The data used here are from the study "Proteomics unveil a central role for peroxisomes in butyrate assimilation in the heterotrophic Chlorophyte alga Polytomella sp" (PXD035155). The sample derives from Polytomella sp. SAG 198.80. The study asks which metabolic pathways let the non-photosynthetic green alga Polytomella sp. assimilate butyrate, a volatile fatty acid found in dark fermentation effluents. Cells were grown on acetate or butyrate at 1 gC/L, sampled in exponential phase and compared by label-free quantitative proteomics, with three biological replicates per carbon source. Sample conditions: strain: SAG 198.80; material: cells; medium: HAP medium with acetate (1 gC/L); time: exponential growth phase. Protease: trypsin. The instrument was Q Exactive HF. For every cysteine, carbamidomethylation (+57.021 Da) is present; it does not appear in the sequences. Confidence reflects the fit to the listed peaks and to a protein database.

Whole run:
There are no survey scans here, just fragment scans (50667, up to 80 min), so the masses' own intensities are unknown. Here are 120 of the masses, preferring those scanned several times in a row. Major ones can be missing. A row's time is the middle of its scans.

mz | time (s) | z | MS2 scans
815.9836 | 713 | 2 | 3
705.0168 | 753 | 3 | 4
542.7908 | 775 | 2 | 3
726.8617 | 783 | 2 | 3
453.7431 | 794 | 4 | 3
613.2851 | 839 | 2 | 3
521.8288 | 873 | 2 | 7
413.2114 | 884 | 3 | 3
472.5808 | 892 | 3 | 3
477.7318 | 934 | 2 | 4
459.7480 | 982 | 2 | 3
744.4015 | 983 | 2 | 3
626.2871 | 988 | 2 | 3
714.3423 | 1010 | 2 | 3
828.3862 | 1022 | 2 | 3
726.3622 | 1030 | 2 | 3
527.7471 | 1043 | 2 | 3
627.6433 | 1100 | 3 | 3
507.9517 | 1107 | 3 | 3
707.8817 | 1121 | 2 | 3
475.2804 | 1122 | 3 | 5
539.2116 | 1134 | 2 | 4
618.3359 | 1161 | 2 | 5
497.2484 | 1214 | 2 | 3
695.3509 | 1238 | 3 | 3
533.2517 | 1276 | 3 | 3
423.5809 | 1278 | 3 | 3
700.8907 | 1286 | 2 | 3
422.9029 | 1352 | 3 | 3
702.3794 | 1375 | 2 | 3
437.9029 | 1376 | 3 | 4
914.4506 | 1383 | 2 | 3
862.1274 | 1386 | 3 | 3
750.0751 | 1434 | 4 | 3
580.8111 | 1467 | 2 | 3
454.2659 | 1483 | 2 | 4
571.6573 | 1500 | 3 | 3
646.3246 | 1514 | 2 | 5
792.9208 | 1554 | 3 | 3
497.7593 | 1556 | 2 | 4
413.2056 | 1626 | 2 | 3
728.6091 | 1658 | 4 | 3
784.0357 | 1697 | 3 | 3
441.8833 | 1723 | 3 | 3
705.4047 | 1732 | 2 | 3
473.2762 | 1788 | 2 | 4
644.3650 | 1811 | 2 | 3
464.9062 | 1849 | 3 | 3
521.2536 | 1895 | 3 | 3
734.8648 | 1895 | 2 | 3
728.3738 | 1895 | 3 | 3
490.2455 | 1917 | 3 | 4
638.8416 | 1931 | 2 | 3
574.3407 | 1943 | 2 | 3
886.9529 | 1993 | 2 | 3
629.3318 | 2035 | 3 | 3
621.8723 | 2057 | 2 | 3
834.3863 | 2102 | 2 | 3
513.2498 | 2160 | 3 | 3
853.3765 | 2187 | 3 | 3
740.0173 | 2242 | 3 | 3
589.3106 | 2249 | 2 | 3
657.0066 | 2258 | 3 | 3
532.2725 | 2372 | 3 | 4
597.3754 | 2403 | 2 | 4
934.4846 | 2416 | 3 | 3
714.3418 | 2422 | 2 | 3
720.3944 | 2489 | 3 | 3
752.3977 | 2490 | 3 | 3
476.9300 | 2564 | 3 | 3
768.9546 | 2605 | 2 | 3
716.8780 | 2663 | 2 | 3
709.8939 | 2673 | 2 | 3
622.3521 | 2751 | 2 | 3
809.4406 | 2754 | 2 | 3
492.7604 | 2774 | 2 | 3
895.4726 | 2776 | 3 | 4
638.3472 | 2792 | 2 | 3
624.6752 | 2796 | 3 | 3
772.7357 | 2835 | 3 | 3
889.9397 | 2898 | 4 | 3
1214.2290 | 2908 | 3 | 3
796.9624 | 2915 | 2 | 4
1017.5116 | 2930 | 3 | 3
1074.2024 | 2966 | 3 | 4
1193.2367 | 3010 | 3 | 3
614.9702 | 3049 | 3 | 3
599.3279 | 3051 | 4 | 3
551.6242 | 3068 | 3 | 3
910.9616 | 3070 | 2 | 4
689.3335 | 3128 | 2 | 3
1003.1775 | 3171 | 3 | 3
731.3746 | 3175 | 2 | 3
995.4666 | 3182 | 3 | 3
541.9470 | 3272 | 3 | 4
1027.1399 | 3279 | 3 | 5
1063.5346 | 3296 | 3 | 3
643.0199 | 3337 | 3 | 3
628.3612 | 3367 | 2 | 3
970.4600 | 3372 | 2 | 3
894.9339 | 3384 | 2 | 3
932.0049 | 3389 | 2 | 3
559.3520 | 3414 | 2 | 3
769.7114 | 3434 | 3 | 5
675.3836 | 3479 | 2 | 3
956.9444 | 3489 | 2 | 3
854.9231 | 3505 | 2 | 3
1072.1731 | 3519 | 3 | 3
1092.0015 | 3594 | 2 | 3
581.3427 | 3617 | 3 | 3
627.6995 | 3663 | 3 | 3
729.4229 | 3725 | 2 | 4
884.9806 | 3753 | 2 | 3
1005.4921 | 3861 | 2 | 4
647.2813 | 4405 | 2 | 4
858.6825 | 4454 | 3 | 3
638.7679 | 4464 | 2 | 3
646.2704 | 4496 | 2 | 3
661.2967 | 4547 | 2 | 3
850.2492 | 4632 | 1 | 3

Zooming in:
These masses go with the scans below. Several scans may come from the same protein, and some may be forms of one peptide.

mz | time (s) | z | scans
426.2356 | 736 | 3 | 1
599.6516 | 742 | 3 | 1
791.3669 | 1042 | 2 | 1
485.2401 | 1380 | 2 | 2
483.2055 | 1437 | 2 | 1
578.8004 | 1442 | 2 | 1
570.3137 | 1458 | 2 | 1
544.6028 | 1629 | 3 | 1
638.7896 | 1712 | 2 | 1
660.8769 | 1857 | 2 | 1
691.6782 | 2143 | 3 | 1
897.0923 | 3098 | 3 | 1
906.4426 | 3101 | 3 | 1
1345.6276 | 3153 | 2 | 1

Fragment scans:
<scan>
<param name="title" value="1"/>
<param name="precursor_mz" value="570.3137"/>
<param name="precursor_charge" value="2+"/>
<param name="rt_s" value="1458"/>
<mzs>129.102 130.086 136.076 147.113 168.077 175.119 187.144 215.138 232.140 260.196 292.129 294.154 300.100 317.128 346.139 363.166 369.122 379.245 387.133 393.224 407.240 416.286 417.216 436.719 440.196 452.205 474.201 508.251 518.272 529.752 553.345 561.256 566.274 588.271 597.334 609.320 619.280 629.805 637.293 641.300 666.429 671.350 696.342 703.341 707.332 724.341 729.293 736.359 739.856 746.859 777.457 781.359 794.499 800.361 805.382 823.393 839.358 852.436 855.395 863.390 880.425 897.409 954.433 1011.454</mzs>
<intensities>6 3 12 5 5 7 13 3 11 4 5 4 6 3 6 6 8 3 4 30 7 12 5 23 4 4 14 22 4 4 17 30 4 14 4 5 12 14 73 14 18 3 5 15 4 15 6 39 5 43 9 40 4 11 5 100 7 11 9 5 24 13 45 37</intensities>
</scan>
Possible identities:
#1 [Gln->pyro-Glu]-QAYQLHGVLK | confident, 99%
Labelled peaks:
147.113 y1+ +K
260.196 y2+ +L
416.286 y4+ +GV
553.345 y5+ +H
666.429 y6+ +L
346.139 b3+ +[Gln->pyro-Glu]-QAY
474.201 b4+ +Q
724.341 b6+ +LH
781.359 b7+ +G
880.425 b8+ +V
129.102 y1-H2O+
130.086 y1-NH3+
777.457 y7-NH3+
696.342 a6+
852.436 a8+
294.154 internal-HGV
363.166 internal-AYQ
407.240 internal-LHGV
136.076 immonium Y
Further peaks fit a co-eluting peptide: QGMSVEDAFR (2+, m/z 570.26): y1+ 175.119, b3+ 317.128, y3+ 393.224, y4+ 508.251, y5+ 637.293, y6+ 736.359, y7+ 823.393, y8+ 954.433, y9+ 1011.454

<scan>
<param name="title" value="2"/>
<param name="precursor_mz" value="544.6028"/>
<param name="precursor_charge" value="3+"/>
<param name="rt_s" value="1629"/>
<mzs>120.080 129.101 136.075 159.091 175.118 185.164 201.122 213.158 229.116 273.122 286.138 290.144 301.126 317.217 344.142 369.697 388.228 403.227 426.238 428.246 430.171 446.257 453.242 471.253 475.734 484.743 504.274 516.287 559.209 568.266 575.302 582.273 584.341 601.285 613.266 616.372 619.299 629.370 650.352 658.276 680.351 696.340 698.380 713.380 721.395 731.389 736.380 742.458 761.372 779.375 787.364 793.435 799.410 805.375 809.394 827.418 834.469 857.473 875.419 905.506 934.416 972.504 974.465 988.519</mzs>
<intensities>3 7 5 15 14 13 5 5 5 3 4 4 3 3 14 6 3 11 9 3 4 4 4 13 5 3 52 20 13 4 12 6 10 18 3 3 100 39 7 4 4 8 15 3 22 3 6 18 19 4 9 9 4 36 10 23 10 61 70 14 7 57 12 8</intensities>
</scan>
Possible identities:
#1 GGIKDINEWDTIDR | confident, 99%
Labelled peaks:
175.118 y1+ +R
290.144 y2+ +D
403.227 y3+ +I
504.274 y4+ +T
619.299 y5+ +D
805.375 y6+ +W
934.416 y7+ +E
471.253 b5+
584.341 b6+ +I
698.380 b7+ +N
827.418 b8+ +E
601.285 y5-H2O+
787.364 y6-H2O+
779.375 y13-NH3++
453.242 b5-H2O+
430.171 internal-NEW
159.091 immonium W

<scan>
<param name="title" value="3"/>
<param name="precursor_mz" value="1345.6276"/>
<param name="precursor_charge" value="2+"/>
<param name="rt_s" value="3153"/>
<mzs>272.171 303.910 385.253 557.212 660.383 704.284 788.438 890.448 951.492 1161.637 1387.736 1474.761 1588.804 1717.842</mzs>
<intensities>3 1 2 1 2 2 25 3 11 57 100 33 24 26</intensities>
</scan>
Possible identities:
#1 AYN[Deamidated]GFGTNFENSPEPLYGAQFLPR | tentative, 60%
#2 AYNGFGTNFENSPEPLYGAQFLPR at M+1 | doubtful, 20%
#3 AYNGFGTN[Deamidated]FENSPEPLYGAQFLPR | doubtful, 10%
The 1 Da shift has two readings: isotope or deamidation.
Labelled peaks, taking the likeliest candidate:
272.171 y2+ +PR
385.253 y3+ +L
660.383 y5+ +QF
788.438 y7+ +GA
951.492 y8+ +Y
1161.637 y10+ +PL
1387.736 y12+ +PE
1474.761 y13+ +S
1588.804 y14+ +N
1717.842 y15+ +E

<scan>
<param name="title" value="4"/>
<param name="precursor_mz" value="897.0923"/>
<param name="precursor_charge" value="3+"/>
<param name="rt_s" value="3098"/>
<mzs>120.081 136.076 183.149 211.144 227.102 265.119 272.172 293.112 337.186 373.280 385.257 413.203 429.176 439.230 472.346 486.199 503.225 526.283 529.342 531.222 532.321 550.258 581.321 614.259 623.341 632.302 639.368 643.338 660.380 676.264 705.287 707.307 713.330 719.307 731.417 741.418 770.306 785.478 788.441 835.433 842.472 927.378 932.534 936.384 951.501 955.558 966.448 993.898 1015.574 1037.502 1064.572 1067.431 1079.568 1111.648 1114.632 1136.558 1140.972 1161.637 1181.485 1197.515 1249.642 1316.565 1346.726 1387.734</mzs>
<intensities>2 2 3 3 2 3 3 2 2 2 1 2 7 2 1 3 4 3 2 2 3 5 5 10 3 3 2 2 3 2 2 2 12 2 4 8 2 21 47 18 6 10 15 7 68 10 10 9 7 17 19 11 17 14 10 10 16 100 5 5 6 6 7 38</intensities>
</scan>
Possible identities:
#1 AYNGFGTNFENSPEPLYGAQFLPR | fairly confident, 90%
Labelled peaks:
272.172 y2+ +PR
385.257 y3+ +L
532.321 y4+ +F
660.380 y5+ +Q
731.417 y6+ +A
788.441 y7+ +G
951.501 y8+ +Y
1064.572 y9+ +L
1161.637 y10+ +P
581.321 y10++
1387.734 y12+ +PE
183.149 internal-PL-CO
211.144 internal-PL
227.102 internal-PE
120.081 immonium F
136.076 immonium Y

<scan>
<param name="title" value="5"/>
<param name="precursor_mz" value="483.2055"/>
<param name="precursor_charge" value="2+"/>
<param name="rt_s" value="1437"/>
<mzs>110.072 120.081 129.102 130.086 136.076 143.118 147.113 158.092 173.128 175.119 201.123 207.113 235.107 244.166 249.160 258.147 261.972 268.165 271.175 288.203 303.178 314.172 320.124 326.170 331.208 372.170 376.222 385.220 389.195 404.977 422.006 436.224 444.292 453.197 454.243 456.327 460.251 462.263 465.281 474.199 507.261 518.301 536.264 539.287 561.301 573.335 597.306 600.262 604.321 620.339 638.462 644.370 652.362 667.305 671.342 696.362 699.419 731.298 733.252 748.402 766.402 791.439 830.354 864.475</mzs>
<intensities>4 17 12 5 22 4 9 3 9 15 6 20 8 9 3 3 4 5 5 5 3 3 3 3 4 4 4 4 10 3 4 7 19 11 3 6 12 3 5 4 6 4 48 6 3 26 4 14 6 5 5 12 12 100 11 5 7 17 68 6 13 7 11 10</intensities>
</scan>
Possible identities:
#1 AYMFMM[Oxidation]R | tentative, 50%
#2 AYMFM[Oxidation]MR | tentative, 45%
These differ only in where the modification sits.
Labelled peaks, taking the likeliest candidate:
175.119 y1+ +R
453.197 y3+ +MM[Oxidation]
600.262 y4+ +F
731.298 y5+ +M
235.107 b2+ +AY
158.092 y1-NH3+
389.195 y3-CH4SO+
536.264 y4-CH4SO+
667.305 y5-CH4SO+
207.113 a2+
474.199 p-H2O++
120.081 immonium F
136.076 immonium Y

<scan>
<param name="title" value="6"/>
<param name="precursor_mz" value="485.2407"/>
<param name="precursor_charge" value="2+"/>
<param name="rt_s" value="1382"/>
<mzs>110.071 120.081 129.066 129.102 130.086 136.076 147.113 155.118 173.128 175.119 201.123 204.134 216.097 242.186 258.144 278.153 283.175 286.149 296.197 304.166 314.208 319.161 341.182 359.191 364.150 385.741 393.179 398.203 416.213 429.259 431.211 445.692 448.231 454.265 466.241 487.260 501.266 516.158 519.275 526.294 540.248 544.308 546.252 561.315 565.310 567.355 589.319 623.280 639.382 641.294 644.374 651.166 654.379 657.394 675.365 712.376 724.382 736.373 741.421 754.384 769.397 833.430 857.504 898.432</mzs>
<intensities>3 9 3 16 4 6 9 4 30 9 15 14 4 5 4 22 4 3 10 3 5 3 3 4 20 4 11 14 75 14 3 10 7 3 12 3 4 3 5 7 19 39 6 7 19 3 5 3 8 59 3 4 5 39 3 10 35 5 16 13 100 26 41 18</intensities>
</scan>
Possible identities:
#1 AGSLTFDMK | confident, 99%
Labelled peaks:
147.113 y1+ +K
278.153 y2+ +M
393.179 y3+ +D
540.248 y4+ +F
641.294 y5+ +T
754.384 y6+ +L
898.432 y8+ +GS
129.066 b2+ +AG
216.097 b3+ +S
129.102 y1-H2O+
130.086 y1-NH3+
623.280 y5-H2O+
736.373 y6-H2O+
258.144 internal-GSL
359.191 internal-GSLT
364.150 internal-TFD
120.081 immonium F

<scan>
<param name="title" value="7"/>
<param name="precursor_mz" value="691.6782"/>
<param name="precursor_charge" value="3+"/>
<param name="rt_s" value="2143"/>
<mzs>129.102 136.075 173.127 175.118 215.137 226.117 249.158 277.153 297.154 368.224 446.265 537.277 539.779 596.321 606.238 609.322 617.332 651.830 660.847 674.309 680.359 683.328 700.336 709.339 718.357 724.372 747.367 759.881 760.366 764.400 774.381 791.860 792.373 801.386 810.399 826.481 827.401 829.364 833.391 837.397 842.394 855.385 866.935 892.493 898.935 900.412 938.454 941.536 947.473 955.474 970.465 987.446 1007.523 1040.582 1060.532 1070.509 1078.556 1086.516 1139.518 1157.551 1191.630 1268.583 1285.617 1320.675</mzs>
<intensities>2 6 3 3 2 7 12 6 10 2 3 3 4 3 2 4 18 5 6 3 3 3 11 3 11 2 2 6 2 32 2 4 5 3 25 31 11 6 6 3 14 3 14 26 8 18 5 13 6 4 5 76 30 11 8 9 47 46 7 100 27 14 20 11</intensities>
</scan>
Possible identities:
#1 LYLTM[Oxidation]DELADKFGNGTLR | confident, 99%
Labelled peaks:
175.118 y1+ +R
446.265 y4+ +GTL
617.332 y6+ +GN
764.400 y7+ +F
892.493 y8+ +K
1007.523 y9+ +D
1078.556 y10+ +A
539.779 y10++
1191.630 y11+ +L
596.321 y11++
1320.675 y12+ +E
660.847 y12++
718.357 y13++ +D
791.860 y14++ +M[Oxidation]
842.394 y15++ +T
898.935 y16++ +L
277.153 b2+ +LY
747.367 y7-NH3+
1060.532 y10-H2O+
651.830 y12-H2O++
709.339 y13-H2O++
810.399 y15-CH4SO++
833.391 y15-H2O++
866.935 y16-CH4SO++
249.158 a2+
136.075 immonium Y

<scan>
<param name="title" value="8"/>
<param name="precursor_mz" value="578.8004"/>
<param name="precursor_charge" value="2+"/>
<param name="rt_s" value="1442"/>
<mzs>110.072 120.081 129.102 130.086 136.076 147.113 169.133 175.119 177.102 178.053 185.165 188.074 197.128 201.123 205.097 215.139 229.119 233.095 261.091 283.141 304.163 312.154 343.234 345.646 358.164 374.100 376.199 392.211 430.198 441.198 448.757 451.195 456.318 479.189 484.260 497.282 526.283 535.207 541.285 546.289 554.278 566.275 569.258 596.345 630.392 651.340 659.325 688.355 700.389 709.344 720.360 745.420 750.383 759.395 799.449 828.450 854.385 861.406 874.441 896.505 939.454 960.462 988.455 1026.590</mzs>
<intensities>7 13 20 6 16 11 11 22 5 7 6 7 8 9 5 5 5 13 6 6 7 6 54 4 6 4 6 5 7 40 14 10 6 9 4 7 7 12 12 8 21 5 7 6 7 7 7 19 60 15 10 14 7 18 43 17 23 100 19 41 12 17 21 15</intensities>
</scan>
Possible identities:
#1 MEPVDEIPVK | fairly confident, 95%
Labelled peaks:
147.113 y1+ +K
343.234 y3+ +PV
456.318 y4+ +I
700.389 y6+ +DE
799.449 y7+ +V
896.505 y8+ +P
448.757 y8++
261.091 b2+ +ME
129.102 y1-H2O+
130.086 y1-NH3+
233.095 a2+
312.154 internal-PVD
441.198 internal-EPVD
554.278 internal-PVDEI

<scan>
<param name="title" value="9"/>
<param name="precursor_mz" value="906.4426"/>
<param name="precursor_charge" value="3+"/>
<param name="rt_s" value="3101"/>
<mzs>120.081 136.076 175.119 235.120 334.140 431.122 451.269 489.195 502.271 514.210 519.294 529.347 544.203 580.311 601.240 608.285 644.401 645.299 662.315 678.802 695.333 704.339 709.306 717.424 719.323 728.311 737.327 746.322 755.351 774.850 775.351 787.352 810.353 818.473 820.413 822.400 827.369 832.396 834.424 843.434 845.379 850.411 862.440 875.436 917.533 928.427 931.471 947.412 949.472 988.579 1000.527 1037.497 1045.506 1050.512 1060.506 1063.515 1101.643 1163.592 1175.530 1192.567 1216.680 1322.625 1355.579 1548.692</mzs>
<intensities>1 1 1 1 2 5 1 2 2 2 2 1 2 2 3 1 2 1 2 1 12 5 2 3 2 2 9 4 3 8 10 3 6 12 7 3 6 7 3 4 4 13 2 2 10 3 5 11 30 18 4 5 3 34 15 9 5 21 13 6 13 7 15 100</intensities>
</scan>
Possible identities:
#1 HPLMEELVNENTFITEDSVQLMK | confident, 99%
Labelled peaks:
519.294 y4+
820.413 y7+ +DSV
1050.512 y9+ +TE
1163.592 y10+ +I
235.120 b2+ +HP
608.285 b5+ +LME
737.327 b6+ +E
850.411 b7+ +L
949.472 b8+ +V
1063.515 b9+ +N
1192.567 b10+ +E
704.339 b12++ +NT
502.271 y4-NH3+
719.323 b6-H2O+
832.396 b7-H2O+
931.471 b8-H2O+
1045.506 b9-H2O+
1175.530 b10-NH3+
645.299 b11-NH3++
695.333 b12-H2O++
120.081 immonium F
Further peaks fit a co-eluting peptide: TSYLEDIAVTTGATLVR (2+, m/z 905.48): y1+ 175.119, b6+ 709.306, y7+ 717.424, y8+ 818.473, y9+ 917.533, y10+ 988.579, y12+ 1216.680

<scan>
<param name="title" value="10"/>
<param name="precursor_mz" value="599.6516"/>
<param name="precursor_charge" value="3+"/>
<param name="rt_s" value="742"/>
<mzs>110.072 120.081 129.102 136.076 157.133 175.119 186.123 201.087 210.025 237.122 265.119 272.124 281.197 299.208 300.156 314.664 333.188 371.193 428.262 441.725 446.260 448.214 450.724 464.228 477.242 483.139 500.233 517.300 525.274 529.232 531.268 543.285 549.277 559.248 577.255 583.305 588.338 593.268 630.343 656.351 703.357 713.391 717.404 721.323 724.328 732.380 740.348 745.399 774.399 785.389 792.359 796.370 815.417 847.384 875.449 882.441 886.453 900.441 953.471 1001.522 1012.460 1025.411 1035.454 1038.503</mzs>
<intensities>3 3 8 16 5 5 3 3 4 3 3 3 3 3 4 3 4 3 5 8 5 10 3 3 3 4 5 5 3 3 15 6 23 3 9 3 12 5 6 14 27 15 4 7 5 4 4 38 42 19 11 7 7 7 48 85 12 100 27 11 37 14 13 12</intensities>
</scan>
Possible identities:
#1 HVAPGSPVVAPENNPGVR | fairly confident, 90%
Labelled peaks:
175.119 y1+ +R
428.262 y4+ +PGV
656.351 y6+ +NN
785.389 y7+ +E
882.441 y8+ +P
441.725 y8++
953.471 y9+ +A
477.242 y9++
549.277 b6+
745.399 b8+ +PV
525.274 y5-NH3+
531.268 b6-H2O+
314.664 b7-H2O++
717.404 a8+
110.072 immonium H

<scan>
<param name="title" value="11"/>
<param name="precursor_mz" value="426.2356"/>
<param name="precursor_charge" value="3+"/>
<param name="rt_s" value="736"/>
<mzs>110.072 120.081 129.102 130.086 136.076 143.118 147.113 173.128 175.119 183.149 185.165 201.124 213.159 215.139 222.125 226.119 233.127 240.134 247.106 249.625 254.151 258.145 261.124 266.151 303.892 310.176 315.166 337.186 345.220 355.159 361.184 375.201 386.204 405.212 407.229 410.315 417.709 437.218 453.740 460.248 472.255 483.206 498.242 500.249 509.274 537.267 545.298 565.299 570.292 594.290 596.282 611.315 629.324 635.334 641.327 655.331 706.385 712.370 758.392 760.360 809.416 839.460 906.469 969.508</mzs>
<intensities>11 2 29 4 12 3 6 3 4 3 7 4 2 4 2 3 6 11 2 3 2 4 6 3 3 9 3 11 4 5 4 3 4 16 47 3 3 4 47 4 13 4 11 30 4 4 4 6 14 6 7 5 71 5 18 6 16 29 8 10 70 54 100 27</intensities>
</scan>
Possible identities:
#1 IEKPPAAYPYK | confident, 99%
Labelled peaks:
147.113 y1+ +K
310.176 y2+ +Y
407.229 y3+ +P
570.292 y4+ +Y
641.327 y5+ +A
712.370 y6+ +A
809.416 y7+ +P
405.212 y7++
906.469 y8+ +P
453.740 y8++
129.102 y1-H2O+
130.086 y1-NH3+
509.274 y9-NH3++
215.139 a2+
233.127 internal-YP-CO
240.134 internal-PAA
258.145 internal-EK
261.124 internal-YP
266.151 internal-PPA
337.186 internal-PPAA
500.249 internal-PPAAY
136.076 immonium Y

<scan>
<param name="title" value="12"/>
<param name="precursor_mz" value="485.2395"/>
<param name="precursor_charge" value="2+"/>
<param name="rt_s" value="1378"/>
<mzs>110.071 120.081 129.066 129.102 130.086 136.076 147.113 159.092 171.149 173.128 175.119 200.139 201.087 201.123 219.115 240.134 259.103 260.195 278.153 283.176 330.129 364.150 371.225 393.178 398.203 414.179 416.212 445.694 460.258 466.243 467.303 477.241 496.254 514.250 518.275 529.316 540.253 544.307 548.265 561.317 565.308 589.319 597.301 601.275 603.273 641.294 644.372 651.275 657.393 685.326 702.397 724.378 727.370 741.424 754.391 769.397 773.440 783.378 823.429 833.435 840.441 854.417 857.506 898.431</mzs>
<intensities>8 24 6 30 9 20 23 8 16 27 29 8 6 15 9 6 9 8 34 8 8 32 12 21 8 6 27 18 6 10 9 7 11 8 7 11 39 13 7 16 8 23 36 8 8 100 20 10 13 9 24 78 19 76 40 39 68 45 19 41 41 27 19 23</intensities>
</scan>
Same precursor as scan 6 and at about the same time. Recurring here: scan 6's b2+, y1+, y2+, y3+, y4+, y5+ and y8+.
Possible identities:
#1 AGSLTFDMK | confident, 99%
Labelled peaks:
147.113 y1+ +K
278.153 y2+ +M
393.178 y3+ +D
540.253 y4+ +F
641.294 y5+ +T
898.431 y8+ +GSL
129.066 b2+ +AG
129.102 y1-H2O+
130.086 y1-NH3+
364.150 internal-TFD
120.081 immonium F

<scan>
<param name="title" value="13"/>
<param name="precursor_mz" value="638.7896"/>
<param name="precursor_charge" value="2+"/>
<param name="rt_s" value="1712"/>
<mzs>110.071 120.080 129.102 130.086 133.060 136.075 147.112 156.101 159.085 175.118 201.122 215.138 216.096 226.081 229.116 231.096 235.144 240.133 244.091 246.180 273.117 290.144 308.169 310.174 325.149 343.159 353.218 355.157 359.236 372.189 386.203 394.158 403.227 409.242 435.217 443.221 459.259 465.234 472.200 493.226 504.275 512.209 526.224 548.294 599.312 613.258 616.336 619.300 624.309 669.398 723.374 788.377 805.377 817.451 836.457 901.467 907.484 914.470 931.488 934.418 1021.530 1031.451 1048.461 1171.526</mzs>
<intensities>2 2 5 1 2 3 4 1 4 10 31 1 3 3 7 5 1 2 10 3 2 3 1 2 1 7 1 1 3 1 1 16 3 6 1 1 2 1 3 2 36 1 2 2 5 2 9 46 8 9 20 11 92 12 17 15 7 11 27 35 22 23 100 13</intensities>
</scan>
Against scan 2, this peptide measures about 355.22 Da lighter. Shared peaks include that scan's y1+, y2+, y3+, y4+, y5+, y6+ and y7+. Shifted by that mass: scan 2's b6+ to 229.116 (b2+ here), b7+ to 343.159 (b3+ here), b8+ to 472.200 (b4+ here).
Possible identities:
#1 DINEWDTIDR | confident, 99%
Labelled peaks:
175.118 y1+ +R
290.144 y2+ +D
403.227 y3+ +I
504.275 y4+ +T
619.300 y5+ +D
805.377 y6+ +W
934.418 y7+ +E
1048.461 y8+ +N
229.116 b2+ +DI
343.159 b3+ +N
472.200 b4+ +E
273.117 y2-NH3+
386.203 y3-NH3+
325.149 b3-H2O+
201.122 a2+
215.138 internal-TI
216.096 internal-NE-CO
226.081 internal-NE-H2O
244.091 internal-NE

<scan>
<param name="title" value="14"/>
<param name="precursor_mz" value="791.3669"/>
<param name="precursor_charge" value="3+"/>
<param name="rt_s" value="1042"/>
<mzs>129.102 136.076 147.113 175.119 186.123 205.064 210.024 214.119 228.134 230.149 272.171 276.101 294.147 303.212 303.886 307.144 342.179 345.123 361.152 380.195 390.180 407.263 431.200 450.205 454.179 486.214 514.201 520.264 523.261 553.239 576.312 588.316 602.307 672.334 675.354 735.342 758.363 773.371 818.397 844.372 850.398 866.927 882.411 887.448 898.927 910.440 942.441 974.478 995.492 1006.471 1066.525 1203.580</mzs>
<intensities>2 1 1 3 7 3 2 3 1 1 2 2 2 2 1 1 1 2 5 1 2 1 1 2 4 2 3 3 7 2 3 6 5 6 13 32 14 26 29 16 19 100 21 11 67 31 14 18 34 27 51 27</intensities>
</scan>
Possible identities:
#1 NVM[Oxidation]GASPPLVNRPDYQYCM[Oxidation]K | fairly confident, 90%
Labelled peaks:
147.113 y1+ +K
294.147 y2+ +M[Oxidation]
454.179 y3+ +C
850.398 y13++
898.927 y14++ +P
942.441 y15++ +S
1006.471 y17++ +GA
214.119 b2+ +NV
361.152 b3+ +M[Oxidation]
675.354 b13++
129.102 y1-H2O+
230.149 y2-CH4SO+
390.180 y3-CH4SO+
553.239 y4-CH4SO+
818.397 y13-CH4SO++
866.927 y14-CH4SO++
910.440 y15-CH4SO++
974.478 y17-CH4SO++
186.123 a2+
276.101 internal-M[Oxidation]GA
407.263 internal-PPLV
136.076 immonium Y

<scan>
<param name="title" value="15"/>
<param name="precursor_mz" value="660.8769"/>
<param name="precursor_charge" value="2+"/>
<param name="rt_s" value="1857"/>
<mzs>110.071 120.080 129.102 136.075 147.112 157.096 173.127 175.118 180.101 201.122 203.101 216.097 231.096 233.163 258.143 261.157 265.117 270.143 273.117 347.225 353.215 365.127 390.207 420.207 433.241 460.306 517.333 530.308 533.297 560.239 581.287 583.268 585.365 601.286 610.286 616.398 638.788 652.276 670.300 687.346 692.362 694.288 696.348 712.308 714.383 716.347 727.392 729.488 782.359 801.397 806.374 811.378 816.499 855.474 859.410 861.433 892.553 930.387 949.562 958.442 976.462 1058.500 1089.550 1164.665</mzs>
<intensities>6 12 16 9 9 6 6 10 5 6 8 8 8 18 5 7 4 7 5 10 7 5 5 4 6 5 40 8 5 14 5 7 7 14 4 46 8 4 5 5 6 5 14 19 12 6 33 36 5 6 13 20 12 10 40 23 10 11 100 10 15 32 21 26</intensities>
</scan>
Possible identities:
#1 GVSQGYIVGLTVK | confident, 99%
Labelled peaks:
147.112 y1+ +K
347.225 y3+ +TV
460.306 y4+ +L
517.333 y5+ +G
616.398 y6+ +V
729.488 y7+ +I
892.553 y8+ +Y
949.562 y9+ +G
1164.665 y11+ +SQ
157.096 b2+ +GV
861.433 b9+
530.308 y10-H2O++
687.346 b7-H2O+
129.102 a2+
173.127 internal-TV-CO
201.122 internal-TV
216.097 internal-SQ
273.117 internal-SQG
433.241 internal-GYIV
136.075 immonium Y

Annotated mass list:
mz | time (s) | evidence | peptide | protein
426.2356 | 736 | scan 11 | IEKPPAAYPYK | Uncharacterized protein (A0A7S0UZT2)
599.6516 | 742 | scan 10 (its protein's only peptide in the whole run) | HVAPGSPVVAPENNPGVR | Fe2OG dioxygenase domain-containing protein (A0A7S0YTG5) (rests on one peptide)
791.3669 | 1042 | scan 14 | NVM[Oxidation]GASPPLVNRPDYQYCM[Oxidation]K | assimilatory sulfite reductase (ferredoxin) (A0A7S0UMK6)
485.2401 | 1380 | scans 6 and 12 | AGSLTFDMK | Uncharacterized protein (A0A7S0UZT2)
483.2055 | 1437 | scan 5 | AYMFMM[Oxidation]R (site uncertain) | assimilatory sulfite reductase (ferredoxin) (A0A7S0UMK6)
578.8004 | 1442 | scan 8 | MEPVDEIPVK | Uncharacterized protein (A0A7S0UZT2)
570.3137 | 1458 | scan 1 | [Gln->pyro-Glu]-QAYQLHGVLK | assimilatory sulfite reductase (ferredoxin) (A0A7S0UMK6)
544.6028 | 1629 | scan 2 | GGIKDINEWDTIDR | assimilatory sulfite reductase (ferredoxin) (A0A7S0UMK6)
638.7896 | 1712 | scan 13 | DINEWDTIDR | assimilatory sulfite reductase (ferredoxin) (A0A7S0UMK6)
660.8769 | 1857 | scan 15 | GVSQGYIVGLTVK | Uncharacterized protein (A0A7S0UZT2)
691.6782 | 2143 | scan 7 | LYLTM[Oxidation]DELADKFGNGTLR | assimilatory sulfite reductase (ferredoxin) (A0A7S0UMK6)
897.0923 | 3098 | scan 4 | AYNGFGTNFENSPEPLYGAQFLPR | assimilatory sulfite reductase (ferredoxin) (A0A7S0UMK6)
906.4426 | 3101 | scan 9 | HPLMEELVNENTFITEDSVQLMK | assimilatory sulfite reductase (ferredoxin) (A0A7S0UMK6)
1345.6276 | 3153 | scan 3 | AYN[Deamidated]GFGTNFENSPEPLYGAQFLPR (uncertain) | assimilatory sulfite reductase (ferredoxin) (A0A7S0UMK6)

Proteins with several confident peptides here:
- Scans 1, 2, 3, 4, 5, 7, 9, 13 and 14: 8 peptides of assimilatory sulfite reductase (ferredoxin) (PPAR00522_LOCUS3157, A0A7S0UMK6, Polytomella parva). These scans cover residues 68-90, 110-116, 128-145, 150-159, 186-205, 246-269 and 470-483 of its 642 residues.
- Scans 6, 8, 11, 12 and 15: 4 peptides of Uncharacterized protein (PPAR00522_LOCUS6965, A0A7S0UZT2, Polytomella parva). These scans cover residues 120-128, 175-187, 193-202 and 217-227 of its 308 residues.